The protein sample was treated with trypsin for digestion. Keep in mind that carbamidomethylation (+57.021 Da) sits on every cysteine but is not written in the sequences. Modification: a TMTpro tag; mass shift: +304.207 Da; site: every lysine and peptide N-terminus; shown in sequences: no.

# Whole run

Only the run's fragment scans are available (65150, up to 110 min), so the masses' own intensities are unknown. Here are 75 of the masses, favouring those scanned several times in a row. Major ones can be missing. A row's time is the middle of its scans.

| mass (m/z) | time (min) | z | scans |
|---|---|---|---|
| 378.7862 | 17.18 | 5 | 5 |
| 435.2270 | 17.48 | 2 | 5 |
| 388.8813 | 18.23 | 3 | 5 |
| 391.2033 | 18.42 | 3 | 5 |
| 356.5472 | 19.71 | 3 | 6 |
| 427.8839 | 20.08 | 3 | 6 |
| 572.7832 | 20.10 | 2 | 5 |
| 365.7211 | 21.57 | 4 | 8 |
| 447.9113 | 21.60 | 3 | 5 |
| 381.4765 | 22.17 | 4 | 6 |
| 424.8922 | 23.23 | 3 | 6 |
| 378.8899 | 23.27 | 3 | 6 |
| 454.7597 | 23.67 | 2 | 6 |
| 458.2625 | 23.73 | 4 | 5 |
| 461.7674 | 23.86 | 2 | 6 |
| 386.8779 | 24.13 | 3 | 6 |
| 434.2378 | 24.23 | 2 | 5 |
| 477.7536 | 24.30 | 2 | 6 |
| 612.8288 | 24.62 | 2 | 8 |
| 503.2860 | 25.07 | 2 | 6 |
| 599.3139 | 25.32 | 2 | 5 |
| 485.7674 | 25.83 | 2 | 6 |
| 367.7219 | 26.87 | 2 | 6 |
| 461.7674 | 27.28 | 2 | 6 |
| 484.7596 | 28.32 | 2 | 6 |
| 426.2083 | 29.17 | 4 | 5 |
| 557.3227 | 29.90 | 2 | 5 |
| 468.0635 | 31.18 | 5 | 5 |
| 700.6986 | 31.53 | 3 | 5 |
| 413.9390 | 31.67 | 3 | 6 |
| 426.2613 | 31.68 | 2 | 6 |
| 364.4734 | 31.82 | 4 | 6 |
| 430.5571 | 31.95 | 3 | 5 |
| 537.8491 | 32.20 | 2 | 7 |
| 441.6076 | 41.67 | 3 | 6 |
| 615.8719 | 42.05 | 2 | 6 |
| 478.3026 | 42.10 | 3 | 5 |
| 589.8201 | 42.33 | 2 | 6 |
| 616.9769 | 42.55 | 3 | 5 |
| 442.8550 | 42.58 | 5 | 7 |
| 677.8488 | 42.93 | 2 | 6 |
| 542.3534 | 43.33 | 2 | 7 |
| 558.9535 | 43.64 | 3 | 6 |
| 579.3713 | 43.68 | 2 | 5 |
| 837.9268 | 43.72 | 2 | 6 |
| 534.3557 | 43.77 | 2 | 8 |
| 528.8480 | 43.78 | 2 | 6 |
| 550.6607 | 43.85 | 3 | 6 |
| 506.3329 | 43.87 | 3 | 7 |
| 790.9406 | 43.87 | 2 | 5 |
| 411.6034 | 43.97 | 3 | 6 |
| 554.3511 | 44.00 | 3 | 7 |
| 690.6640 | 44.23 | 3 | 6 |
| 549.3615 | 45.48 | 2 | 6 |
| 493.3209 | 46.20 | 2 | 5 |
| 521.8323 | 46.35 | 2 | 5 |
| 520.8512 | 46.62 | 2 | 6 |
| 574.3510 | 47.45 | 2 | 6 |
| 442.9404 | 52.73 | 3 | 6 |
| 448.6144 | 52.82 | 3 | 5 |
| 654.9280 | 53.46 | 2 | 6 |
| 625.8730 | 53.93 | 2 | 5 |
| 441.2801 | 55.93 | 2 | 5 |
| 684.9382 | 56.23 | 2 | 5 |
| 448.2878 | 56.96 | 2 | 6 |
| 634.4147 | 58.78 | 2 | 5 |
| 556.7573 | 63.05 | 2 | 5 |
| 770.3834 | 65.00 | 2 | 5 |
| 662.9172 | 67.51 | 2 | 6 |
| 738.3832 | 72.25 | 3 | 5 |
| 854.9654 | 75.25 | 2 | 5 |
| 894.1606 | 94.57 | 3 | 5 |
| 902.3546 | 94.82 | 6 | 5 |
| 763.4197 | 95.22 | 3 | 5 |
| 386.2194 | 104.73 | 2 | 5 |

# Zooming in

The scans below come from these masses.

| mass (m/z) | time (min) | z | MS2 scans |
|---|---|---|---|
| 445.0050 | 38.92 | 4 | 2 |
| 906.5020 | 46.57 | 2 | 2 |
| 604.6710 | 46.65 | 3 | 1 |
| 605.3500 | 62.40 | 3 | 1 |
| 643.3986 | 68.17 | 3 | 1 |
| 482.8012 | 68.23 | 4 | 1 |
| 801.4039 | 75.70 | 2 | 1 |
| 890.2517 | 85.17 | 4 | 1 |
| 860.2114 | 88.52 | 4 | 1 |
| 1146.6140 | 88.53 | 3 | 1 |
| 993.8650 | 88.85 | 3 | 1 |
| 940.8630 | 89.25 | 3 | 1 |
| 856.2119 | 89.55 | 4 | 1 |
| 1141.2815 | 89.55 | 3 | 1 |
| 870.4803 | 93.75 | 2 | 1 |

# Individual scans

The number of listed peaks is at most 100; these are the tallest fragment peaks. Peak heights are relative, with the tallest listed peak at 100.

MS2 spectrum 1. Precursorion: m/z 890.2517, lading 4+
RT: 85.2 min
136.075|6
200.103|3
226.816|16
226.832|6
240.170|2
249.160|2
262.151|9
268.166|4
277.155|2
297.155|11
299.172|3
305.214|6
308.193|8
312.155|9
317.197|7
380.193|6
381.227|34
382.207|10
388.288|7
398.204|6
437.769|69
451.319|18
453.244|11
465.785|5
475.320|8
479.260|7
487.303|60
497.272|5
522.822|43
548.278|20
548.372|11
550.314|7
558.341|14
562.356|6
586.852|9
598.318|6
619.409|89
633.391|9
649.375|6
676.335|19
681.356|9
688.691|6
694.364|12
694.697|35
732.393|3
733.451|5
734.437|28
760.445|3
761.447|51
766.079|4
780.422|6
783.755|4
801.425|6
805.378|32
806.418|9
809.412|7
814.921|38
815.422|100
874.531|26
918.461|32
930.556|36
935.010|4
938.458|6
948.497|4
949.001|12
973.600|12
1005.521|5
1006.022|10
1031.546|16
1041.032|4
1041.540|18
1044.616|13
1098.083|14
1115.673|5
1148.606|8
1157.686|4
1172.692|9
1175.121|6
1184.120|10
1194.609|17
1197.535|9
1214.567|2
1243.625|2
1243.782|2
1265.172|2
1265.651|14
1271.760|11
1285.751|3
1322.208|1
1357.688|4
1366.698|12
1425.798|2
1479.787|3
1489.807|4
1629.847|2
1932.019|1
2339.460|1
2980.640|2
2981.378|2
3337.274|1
Peptide: AVSAQLVAAGVPAQTVTSIGM[+15.9949]GALNPVDPAK (prob. 99%)
Fragment assignments:
- 200.10: AAG internal
- 268.17: VPA internal
- 297.16: PAQ internal
- 299.17: ALN internal
- 305.21: whole tag
- 312.16: PVD internal
- 398.20: PAQT internal
- 451.32: y1
- 465.79: y6²⁺
- 475.32: b2
- 497.27: PAQTV internal
- 562.36: b3
- 598.32: PAQTVT internal
- 619.41: y3
- 633.39: b4
- 733.45: a5
- 734.44: y4
- 761.45: b5
- 874.53: b6
- 930.56: y6
- 973.60: b7
- 1115.67: b9
- 1157.69: y8
- 1172.69: b10
- 1271.76: b11
- 1285.75: y10
- 1425.80: y12-CH4SO
- 1489.81: y12
Looks chimeric with: TGSMQEGSDKPGLNALTAYLLEQGTQSR, charge 4, m/z 890.97; its peaks: y2 262.15, y5 548.28, b3 550.31, y6 676.34, b4 681.36, y7 805.38, b5 809.41, y8 918.46, b6 938.46, y9 1031.55, y10 1194.61, b9 1197.54, y11 1265.65, y12 1366.70, y13 1479.79, b10 1629.85, y18 1932.02

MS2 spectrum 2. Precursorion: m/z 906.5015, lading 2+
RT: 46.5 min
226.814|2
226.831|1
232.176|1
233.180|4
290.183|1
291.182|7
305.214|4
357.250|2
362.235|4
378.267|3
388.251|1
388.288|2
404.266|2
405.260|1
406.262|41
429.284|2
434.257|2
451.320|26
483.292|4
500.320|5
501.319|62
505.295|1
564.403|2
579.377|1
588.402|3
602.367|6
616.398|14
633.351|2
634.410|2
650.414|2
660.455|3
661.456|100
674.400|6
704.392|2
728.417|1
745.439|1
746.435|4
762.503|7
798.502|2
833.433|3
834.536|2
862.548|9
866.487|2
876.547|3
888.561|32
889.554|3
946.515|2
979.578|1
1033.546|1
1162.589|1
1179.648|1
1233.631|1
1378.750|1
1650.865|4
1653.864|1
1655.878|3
Peptide: EAQAEISEAQK (prob. 99%)
Fragment assignments:
- 305.21: whole tag
- 406.26: a1
- 434.26: b1
- 451.32: y1
- 505.30: b2
- 579.38: y2
- 633.35: b3
- 650.41: y3
- 704.39: b4
- 833.43: b5
- 866.49: y5
- 946.52: b6
- 979.58: y6
- 1033.55: b7
- 1162.59: b8
- 1179.65: y8
- 1233.63: b9
- 1378.75: y10

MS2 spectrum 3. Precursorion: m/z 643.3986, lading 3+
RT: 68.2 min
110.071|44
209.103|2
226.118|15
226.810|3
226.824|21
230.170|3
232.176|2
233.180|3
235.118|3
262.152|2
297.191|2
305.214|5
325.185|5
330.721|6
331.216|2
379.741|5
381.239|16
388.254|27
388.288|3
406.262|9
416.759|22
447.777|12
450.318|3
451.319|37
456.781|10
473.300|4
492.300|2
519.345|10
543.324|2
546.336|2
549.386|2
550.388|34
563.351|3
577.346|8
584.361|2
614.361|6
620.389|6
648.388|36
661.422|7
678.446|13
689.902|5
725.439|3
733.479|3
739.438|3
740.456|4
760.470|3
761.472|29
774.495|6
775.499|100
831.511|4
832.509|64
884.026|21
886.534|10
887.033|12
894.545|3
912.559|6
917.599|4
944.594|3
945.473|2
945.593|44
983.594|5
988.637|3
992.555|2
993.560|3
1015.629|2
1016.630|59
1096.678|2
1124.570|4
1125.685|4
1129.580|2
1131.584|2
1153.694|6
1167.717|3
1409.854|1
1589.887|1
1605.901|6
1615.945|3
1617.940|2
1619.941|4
Peptide: TIEIALAHPQVK (prob. 99%)
Fragment assignments:
- 110.07: H immonium
- 209.10: AH internal
- 226.12: PQ internal
- 235.12: HP internal
- 305.21: whole tag
- 325.19: PQV internal
- 331.22: y3-NH3²⁺
- 379.74: y4-NH3²⁺
- 388.25: y4²⁺
- 406.26: b1
- 451.32: y1
- 456.78: y5²⁺
- 492.30: y6²⁺
- 519.35: b2
- 550.39: y2
- 577.35: b8²⁺
- 584.36: y8²⁺
- 620.39: a3
- 648.39: b3
- 661.42: y3-NH3
- 678.45: y3
- 689.90: b10²⁺
- 733.48: a4
- 739.44: b11²⁺
- 761.47: b4
- 775.50: y4
- 832.51: b5
- 912.56: y5
- 917.60: a6
- 945.59: b6
- 983.59: y6
- 988.64: a7
- 1016.63: b7
- 1096.68: y7
- 1153.69: b8
- 1167.72: y8
- 1409.85: y10

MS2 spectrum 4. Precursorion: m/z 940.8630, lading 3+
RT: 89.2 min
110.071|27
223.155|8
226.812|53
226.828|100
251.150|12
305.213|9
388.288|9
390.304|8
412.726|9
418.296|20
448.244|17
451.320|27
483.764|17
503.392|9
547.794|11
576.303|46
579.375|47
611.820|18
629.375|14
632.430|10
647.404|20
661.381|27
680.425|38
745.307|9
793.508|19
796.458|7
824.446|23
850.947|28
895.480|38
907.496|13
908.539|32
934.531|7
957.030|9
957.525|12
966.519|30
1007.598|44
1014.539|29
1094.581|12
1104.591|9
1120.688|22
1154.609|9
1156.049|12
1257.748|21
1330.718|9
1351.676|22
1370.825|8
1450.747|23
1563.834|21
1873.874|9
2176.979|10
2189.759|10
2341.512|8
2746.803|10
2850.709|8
Peptide: LQDYAAQGAEVLHLVDLTGAK (prob. 99%)
Fragment assignments:
- 110.07: H immonium
- 223.16: LH-CO internal
- 251.15: LH internal
- 305.21: whole tag
- 390.30: a1
- 418.30: b1
- 451.32: y1
- 579.38: y3
- 629.38: y9²⁺
- 661.38: b3
- 680.43: y4
- 793.51: y5
- 824.45: b4
- 850.95: b13²⁺
- 895.48: b5
- 907.50: b14²⁺
- 908.54: y6
- 957.03: b15²⁺
- 957.53: b15²⁺ isotope
- 966.52: b6
- 1007.60: y7
- 1014.54: b16²⁺
- 1094.58: b7
- 1120.69: y8
- 1257.75: y9
- 1351.68: b10
- 1370.83: y10
- 1450.75: b11
- 1563.83: b12

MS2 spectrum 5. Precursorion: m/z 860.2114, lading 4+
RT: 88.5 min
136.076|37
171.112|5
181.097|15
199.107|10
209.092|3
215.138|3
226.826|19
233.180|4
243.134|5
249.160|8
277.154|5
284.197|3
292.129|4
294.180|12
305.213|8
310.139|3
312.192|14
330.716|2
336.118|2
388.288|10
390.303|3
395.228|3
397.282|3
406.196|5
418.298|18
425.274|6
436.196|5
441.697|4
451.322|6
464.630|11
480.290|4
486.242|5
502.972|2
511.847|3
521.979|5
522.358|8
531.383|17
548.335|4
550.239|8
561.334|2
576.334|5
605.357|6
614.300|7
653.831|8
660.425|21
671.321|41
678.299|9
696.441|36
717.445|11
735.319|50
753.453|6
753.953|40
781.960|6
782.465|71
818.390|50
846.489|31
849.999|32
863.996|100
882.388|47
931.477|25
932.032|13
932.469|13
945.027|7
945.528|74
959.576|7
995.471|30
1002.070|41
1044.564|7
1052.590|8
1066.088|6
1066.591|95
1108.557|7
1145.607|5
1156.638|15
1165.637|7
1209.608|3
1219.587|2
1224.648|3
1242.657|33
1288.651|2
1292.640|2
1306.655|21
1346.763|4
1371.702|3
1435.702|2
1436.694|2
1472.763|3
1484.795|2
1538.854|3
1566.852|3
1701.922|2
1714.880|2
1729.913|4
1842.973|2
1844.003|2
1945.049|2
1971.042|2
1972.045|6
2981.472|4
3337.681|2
Peptide: LLEGELKDGYYLEPTILFGQNNM[+15.9949]R (prob. 99%)
Fragment assignments:
- 136.08: Y immonium
- 171.11: PT-CO internal
- 181.10: PT-H2O internal
- 199.11: PT internal
- 215.14: TI internal
- 243.13: LE internal
- 249.16: YL-CO internal
- 277.15: YL internal
- 294.18: PTI-H2O internal
- 305.21: whole tag
- 312.19: PTI internal
- 336.12: DGY internal
- 390.30: a1
- 406.20: YLE internal
- 418.30: b1
- 425.27: PTIL internal
- 436.20: y3
- 441.70: y7²⁺
- 486.24: y4-CH4SO
- 531.38: b2
- 548.34: KD internal
- 550.24: y4
- 605.36: KDG internal
- 614.30: y5-CH4SO
- 653.83: y11²⁺
- 660.43: b3
- 671.32: y6-CH4SO
- 678.30: y5
- 696.44: b7²⁺
- 717.45: b4
- 735.32: y6
- 753.95: b8²⁺
- 782.47: b9²⁺
- 818.39: y7-CH4SO
- 846.49: b5
- 864.00: b10²⁺
- 882.39: y7
- 931.48: y8-CH4SO
- 945.53: b11²⁺
- 959.58: b6
- 995.47: y8
- 1002.07: b12²⁺
- 1044.56: y9-CH4SO
- 1066.59: b13²⁺
- 1108.56: y9
- 1145.61: y10-CH4SO
- 1156.64: b15-H2O²⁺
- 1165.64: b15²⁺
- 1209.61: y10
- 1242.66: y11-CH4SO
- 1288.65: y11-H2O
- 1306.66: y11
- 1371.70: y12-CH4SO
- 1435.70: y12
- 1436.69: y12 isotope

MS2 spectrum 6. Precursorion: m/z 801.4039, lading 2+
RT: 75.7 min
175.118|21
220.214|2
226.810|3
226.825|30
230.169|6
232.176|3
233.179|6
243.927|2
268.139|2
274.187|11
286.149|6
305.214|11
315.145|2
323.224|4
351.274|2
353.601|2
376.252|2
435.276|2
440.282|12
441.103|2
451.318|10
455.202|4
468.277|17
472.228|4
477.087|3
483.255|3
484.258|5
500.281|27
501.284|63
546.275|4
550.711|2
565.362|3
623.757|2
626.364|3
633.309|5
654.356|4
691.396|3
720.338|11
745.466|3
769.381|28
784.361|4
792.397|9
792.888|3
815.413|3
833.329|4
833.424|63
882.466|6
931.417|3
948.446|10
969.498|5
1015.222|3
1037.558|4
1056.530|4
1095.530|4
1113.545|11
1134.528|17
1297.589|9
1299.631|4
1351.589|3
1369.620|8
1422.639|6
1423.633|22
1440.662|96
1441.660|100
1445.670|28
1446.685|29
Peptide: YWDLSSGWQR (prob. 99%)
Fragment assignments:
- 175.12: y1
- 286.15: y2-NH3
- 305.21: whole tag
- 440.28: a1
- 468.28: b1
- 472.23: y3-NH3
- 546.28: y4
- 626.36: a2
- 633.31: y5
- 654.36: b2
- 720.34: y6
- 769.38: b3
- 792.40: prec-H2O²⁺
- 792.89: prec-NH3²⁺
- 815.41: y7-H2O
- 833.42: y7
- 882.47: b4
- 931.42: y8-NH3
- 948.45: y8
- 969.50: b5
- 1056.53: b6
- 1095.53: b7-H2O
- 1113.55: b7
- 1134.53: y9
- 1299.63: b8

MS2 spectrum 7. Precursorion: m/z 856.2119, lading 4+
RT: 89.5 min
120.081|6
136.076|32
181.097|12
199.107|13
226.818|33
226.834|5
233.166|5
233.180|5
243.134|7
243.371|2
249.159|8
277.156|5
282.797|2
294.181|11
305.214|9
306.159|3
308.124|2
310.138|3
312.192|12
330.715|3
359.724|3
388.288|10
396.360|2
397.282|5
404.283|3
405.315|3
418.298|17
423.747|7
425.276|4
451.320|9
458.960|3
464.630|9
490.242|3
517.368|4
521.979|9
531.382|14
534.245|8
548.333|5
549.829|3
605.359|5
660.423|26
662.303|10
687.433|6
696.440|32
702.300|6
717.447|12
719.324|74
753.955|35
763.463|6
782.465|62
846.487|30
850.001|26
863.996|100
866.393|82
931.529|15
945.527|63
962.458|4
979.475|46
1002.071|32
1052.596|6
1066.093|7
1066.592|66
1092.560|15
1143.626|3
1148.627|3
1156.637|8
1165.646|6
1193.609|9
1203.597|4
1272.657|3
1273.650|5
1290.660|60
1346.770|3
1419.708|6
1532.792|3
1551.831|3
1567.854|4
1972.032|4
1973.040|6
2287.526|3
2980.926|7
Against scan 5, the neutral mass is about 16.00 Da lighter. The peaks in common include scan 5's b7²⁺, b8²⁺, b9²⁺, b10²⁺, b11²⁺, b12²⁺, b13²⁺ and b15²⁺. Shifted by that mass: scan 5's y4 to 534.25, y5 to 662.30, y6 to 719.32, y7 to 866.39, y8 to 979.48.
Peptide: LLEGELKDGYYLEPTILFGQNNMR (prob. 99%)
Fragment assignments:
- 120.08: F immonium
- 136.08: Y immonium
- 181.10: PT-H2O internal
- 199.11: PT internal
- 243.13: LE internal
- 249.16: YL-CO internal
- 277.16: YL internal
- 294.18: PTI-H2O internal
- 305.21: whole tag
- 306.16: y2
- 312.19: PTI internal
- 418.30: b1
- 425.28: PTIL internal
- 490.24: y8²⁺
- 531.38: b2
- 534.25: y4
- 548.33: KD internal
- 605.36: KDG internal
- 660.42: b3
- 662.30: y5
- 687.43: b7-H2O²⁺
- 696.44: b7²⁺
- 702.30: y6-NH3
- 717.45: b4
- 719.32: y6
- 753.96: b8²⁺
- 782.47: b9²⁺
- 846.49: b5
- 864.00: b10²⁺
- 866.39: y7
- 945.53: b11²⁺
- 962.46: y8-NH3
- 979.48: y8
- 1002.07: b12²⁺
- 1066.59: b13²⁺
- 1092.56: y9
- 1156.64: b15-H2O²⁺
- 1165.65: b15²⁺
- 1193.61: y10
- 1272.66: y11-H2O
- 1273.65: y11-H2O isotope
- 1290.66: y11
- 1419.71: y12
- 1532.79: y13

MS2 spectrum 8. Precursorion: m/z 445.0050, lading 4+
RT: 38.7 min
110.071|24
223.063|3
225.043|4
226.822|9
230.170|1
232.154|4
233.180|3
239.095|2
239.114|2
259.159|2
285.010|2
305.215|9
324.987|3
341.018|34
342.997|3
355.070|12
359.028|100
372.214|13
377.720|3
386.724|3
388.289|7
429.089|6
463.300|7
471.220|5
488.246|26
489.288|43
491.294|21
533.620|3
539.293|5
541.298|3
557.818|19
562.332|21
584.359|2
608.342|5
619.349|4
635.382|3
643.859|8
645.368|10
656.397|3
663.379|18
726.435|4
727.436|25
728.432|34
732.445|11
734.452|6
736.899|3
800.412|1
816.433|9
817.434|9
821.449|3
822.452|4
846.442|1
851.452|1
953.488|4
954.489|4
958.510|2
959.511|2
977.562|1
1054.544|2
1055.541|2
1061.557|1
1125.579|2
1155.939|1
Peptide: WATHGKPSER (prob. 99%)
Fragment assignments:
- 110.07: H immonium
- 239.11: TH internal
- 305.22: whole tag
- 372.21: y7³⁺
- 463.30: a1
- 471.22: y4-NH3
- 488.25: y4
- 489.29: y6²⁺
- 491.29: b1
- 557.82: y7²⁺
- 562.33: b2
- 608.34: y8²⁺
- 635.38: a3
- 643.86: y9²⁺
- 645.37: b3-H2O
- 663.38: b3
- 977.56: y6

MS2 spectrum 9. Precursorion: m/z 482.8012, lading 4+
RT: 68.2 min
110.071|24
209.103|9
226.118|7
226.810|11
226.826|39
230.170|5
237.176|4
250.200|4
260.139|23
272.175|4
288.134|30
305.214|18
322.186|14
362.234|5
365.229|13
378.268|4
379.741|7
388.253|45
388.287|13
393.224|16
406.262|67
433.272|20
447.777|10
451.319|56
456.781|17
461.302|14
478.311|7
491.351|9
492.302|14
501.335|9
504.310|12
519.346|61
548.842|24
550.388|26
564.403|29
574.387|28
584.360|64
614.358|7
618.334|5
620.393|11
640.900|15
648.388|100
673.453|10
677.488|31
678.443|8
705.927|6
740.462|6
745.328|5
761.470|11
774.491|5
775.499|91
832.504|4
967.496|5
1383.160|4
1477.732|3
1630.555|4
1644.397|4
The same neutral mass as scan 3, in a different charge state and at about the same time. Recurring here: that scan's y1, y2, y3, y4, y4²⁺, y5²⁺, y6²⁺ and y8²⁺.
Peptide: TIEIALAHPQVK (prob. 99%)
Fragment assignments:
- 110.07: H immonium
- 209.10: AH internal
- 226.12: PQ internal
- 305.21: whole tag
- 322.19: LAH internal
- 378.27: a1
- 379.74: y4-NH3²⁺
- 388.25: y4²⁺
- 393.22: ALAH internal
- 406.26: b1
- 451.32: y1
- 456.78: y5²⁺
- 491.35: a2
- 492.30: y6²⁺
- 501.34: b2-H2O
- 519.35: b2
- 548.84: y7²⁺
- 550.39: y2
- 584.36: y8²⁺
- 620.39: a3
- 640.90: y9²⁺
- 648.39: b3
- 678.44: y3
- 761.47: b4
- 775.50: y4
- 832.50: b5

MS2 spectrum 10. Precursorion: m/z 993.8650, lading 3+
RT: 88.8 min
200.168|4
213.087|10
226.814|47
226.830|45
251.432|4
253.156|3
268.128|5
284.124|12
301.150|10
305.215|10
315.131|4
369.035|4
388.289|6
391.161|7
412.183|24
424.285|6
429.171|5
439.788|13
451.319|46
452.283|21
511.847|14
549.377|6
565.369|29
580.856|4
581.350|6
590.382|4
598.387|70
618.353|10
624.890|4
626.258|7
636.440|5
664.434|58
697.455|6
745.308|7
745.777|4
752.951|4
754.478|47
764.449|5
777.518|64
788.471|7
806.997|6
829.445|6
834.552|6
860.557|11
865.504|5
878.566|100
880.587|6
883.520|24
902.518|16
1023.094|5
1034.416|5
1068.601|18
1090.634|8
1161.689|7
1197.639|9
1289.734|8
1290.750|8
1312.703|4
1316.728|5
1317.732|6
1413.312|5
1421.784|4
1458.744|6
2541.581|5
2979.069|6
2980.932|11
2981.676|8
Peptide: FIVITPDAQMTFNEGQEGVFK (prob. 99%)
Fragment assignments:
- 213.09: PD internal
- 284.12: PDA internal
- 305.22: whole tag
- 315.13: DAQ internal
- 391.16: FNE internal
- 412.18: PDAQ internal
- 424.29: a1
- 429.17: NEGQ internal
- 451.32: y1
- 452.28: b1
- 565.37: b2
- 598.39: y2
- 636.44: a3
- 664.43: b3
- 697.46: y3
- 754.48: y4
- 777.52: b4
- 860.56: b5-H2O
- 865.50: y5-H2O
- 878.57: b5
- 883.52: y5
- 1068.60: y7
- 1090.63: b7
- 1161.69: b8
- 1197.64: y8
- 1289.73: b9
- 1458.74: y10

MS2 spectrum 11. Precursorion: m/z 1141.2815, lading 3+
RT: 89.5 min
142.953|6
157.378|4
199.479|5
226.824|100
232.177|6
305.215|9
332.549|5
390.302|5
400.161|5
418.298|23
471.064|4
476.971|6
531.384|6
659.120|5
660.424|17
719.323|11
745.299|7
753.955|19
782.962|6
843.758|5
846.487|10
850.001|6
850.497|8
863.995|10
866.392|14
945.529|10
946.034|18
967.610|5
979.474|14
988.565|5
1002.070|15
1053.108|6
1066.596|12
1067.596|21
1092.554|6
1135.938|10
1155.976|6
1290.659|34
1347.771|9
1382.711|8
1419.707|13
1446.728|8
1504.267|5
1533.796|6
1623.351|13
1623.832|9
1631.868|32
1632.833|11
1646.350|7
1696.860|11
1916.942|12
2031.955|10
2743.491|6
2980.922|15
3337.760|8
Same neutral mass as scan 7, at another charge and at about the same time. The peaks in common include that scan's b12²⁺, b13²⁺, y6, y7, y8, y9, y11 and y12.
Peptide: LLEGELKDGYYLEPTILFGQNNMR (prob. 99%)
Fragment assignments:
- 305.22: whole tag
- 390.30: a1
- 418.30: b1
- 531.38: b2
- 660.42: b3
- 719.32: y6
- 753.96: b8²⁺
- 846.49: b5
- 864.00: b10²⁺
- 866.39: y7
- 945.53: b11²⁺
- 946.03: b11²⁺ isotope
- 979.47: y8
- 1002.07: b12²⁺
- 1066.60: b13²⁺
- 1092.55: y9
- 1290.66: y11
- 1419.71: y12
- 2743.49: b19-NH3

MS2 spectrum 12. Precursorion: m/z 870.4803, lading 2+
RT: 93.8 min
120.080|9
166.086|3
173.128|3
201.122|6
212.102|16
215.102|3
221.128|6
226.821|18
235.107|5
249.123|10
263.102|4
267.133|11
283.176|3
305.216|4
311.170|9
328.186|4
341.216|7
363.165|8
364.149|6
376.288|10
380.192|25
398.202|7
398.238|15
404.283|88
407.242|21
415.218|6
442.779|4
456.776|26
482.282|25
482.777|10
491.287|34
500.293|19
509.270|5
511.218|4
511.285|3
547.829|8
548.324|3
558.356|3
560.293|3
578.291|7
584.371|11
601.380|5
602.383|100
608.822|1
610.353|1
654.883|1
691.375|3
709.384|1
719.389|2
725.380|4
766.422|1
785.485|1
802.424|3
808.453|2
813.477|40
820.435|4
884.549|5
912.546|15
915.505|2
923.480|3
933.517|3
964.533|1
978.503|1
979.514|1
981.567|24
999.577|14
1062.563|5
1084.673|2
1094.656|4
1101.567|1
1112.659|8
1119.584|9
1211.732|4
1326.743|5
Peptide: VPTPNVSLVDFTF (prob. 99%)
Fragment assignments:
- 120.08: F immonium
- 166.09: y1
- 173.13: SL-CO internal
- 201.12: SL internal
- 212.10: PN internal
- 215.10: VD internal
- 235.11: DF-CO internal
- 249.12: y2-H2O
- 263.10: DF internal
- 267.13: y2
- 305.22: whole tag
- 311.17: PNV internal
- 328.19: LVD internal
- 364.15: DFT internal
- 376.29: a1
- 398.20: PNVS internal
- 404.28: b1
- 415.22: SLVD internal
- 509.27: PTPNV internal
- 511.22: y4-H2O
- 511.29: PNVSL internal
- 584.37: b3-H2O
- 602.38: b3
- 610.35: PNVSLV internal
- 785.49: a5
- 813.48: b5
- 884.55: a6
- 912.55: b6
- 981.57: b7-H2O
- 999.58: b7
- 1084.67: a8
- 1094.66: b8-H2O
- 1112.66: b8
- 1211.73: b9

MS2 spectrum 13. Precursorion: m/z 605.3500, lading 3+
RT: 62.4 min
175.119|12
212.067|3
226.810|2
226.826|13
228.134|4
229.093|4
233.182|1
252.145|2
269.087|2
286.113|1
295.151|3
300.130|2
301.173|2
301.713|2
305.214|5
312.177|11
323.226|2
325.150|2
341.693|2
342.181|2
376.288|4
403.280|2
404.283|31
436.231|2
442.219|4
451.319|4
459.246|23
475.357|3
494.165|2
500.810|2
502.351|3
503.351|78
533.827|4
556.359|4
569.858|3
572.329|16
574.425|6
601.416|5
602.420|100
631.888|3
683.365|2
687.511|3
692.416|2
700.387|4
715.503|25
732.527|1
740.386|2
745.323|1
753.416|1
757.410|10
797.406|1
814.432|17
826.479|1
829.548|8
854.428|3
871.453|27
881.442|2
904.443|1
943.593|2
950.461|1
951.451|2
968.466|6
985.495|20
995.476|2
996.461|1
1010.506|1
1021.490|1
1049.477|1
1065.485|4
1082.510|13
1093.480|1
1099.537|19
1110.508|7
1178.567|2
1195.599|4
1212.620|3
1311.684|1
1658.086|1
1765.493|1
Peptide: VVVINNGGGQIFHR (prob. 99%)
Fragment assignments:
- 175.12: y1
- 228.13: IN internal
- 229.09: NN internal
- 286.11: NNG internal
- 295.15: y2-NH3
- 300.13: GGGQ internal
- 305.21: whole tag
- 312.18: y2
- 342.18: y5-NH3²⁺
- 376.29: a1
- 404.28: b1
- 436.23: y8²⁺
- 442.22: y3-NH3
- 459.25: y3
- 475.36: a2
- 503.35: b2
- 572.33: y4
- 574.43: a3
- 602.42: b3
- 683.37: y5-NH3
- 687.51: a4
- 700.39: y5
- 715.50: b4
- 740.39: y6-NH3
- 757.41: y6
- 797.41: y7-NH3
- 814.43: y7
- 829.55: b5
- 854.43: y8-NH3
- 871.45: y8
- 943.59: b6
- 968.47: y9-NH3
- 985.50: y9
- 1082.51: y10-NH3
- 1099.54: y10
- 1195.60: y11-NH3
- 1212.62: y11
- 1311.68: y12

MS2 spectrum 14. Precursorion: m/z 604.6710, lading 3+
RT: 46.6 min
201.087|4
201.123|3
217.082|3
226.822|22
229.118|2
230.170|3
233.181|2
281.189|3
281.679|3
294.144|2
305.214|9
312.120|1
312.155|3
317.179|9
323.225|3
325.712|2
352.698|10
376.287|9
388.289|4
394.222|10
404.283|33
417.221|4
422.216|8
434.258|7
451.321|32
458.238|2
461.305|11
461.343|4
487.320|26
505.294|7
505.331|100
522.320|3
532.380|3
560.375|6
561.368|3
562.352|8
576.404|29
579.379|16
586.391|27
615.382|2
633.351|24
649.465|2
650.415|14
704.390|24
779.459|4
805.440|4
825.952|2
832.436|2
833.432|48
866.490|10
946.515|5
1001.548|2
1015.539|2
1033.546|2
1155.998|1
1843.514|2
The same neutral mass as scan 2, at another charge and at about the same time. Recurring here: scan 2's b4, b5, b6, b7, y1, y2, y3 and y5.
Peptide: EAQAEISEAQK (prob. 99%)
Fragment assignments:
- 281.68: y2-NH3²⁺
- 305.21: whole tag
- 325.71: y3²⁺
- 434.26: b1
- 451.32: y1
- 505.29: b2
- 561.37: y2-H2O
- 562.35: y2-NH3
- 579.38: y2
- 633.35: b3
- 650.42: y3
- 704.39: b4
- 779.46: y4
- 805.44: a5
- 833.43: b5
- 866.49: y5
- 946.52: b6
- 1015.54: b7-H2O
- 1033.55: b7

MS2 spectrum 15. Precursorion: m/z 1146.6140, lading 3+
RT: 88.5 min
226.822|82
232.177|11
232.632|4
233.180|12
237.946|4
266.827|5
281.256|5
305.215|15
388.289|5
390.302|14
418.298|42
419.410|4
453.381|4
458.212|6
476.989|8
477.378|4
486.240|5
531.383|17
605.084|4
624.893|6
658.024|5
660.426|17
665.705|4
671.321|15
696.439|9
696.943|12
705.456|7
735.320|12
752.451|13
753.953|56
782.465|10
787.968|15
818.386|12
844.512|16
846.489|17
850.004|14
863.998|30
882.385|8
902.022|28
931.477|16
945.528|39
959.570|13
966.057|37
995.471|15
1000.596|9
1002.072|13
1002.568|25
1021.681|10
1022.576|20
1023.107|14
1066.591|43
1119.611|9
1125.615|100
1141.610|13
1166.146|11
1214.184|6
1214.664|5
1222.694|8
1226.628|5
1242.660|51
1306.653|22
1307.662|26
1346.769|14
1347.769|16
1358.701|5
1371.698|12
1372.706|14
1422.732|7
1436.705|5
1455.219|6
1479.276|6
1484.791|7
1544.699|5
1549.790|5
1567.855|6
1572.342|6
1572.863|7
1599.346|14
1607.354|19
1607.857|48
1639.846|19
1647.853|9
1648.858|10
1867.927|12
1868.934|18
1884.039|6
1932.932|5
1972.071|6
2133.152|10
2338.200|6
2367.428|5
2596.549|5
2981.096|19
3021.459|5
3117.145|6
The same neutral mass as scan 5, in a different charge state and at about the same time. Recurring here: that scan's b10²⁺, b11²⁺, b12²⁺, b13²⁺, y6, y7, y8 and y11.
Peptide: LLEGELKDGYYLEPTILFGQNNM[+15.9949]R (prob. 99%)
Fragment assignments:
- 305.22: whole tag
- 390.30: a1
- 418.30: b1
- 486.24: y4-CH4SO
- 531.38: b2
- 660.43: b3
- 671.32: y6-CH4SO
- 696.44: b7²⁺
- 696.94: b7²⁺ isotope
- 735.32: y6
- 753.95: b8²⁺
- 782.47: b9²⁺
- 818.39: y7-CH4SO
- 846.49: b5
- 864.00: b10²⁺
- 882.39: y7
- 931.48: y8-CH4SO
- 945.53: b11²⁺
- 959.57: b6
- 995.47: y8
- 1002.07: b12²⁺
- 1002.57: b12²⁺ isotope
- 1066.59: b13²⁺
- 1242.66: y11-CH4SO
- 1306.65: y11
- 1307.66: y11 isotope
- 1371.70: y12-CH4SO
- 1372.71: y12-CH4SO isotope
- 1484.79: y13-CH4SO
- 1647.85: y14-CH4SO
- 1648.86: y14-CH4SO isotope
- 1867.93: y16-CH4SO
- 1868.93: y16-CH4SO isotope

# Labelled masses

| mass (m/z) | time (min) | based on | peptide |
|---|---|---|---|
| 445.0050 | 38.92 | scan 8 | WATHGKPSER |
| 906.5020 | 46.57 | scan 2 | EAQAEISEAQK |
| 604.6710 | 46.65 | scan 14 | EAQAEISEAQK |
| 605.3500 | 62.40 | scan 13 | VVVINNGGGQIFHR |
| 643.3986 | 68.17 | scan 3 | TIEIALAHPQVK |
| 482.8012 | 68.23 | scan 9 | TIEIALAHPQVK |
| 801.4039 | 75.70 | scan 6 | YWDLSSGWQR |
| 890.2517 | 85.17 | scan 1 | AVSAQLVAAGVPAQTVTSIGM[+15.9949]GALNPVDPAK |
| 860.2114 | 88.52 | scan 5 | LLEGELKDGYYLEPTILFGQNNM[+15.9949]R |
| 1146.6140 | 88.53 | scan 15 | LLEGELKDGYYLEPTILFGQNNM[+15.9949]R |
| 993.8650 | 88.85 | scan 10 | FIVITPDAQMTFNEGQEGVFK |
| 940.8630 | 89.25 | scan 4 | LQDYAAQGAEVLHLVDLTGAK |
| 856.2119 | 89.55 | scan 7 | LLEGELKDGYYLEPTILFGQNNMR |
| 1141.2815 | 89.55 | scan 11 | LLEGELKDGYYLEPTILFGQNNMR |
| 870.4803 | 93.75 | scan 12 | VPTPNVSLVDFTF |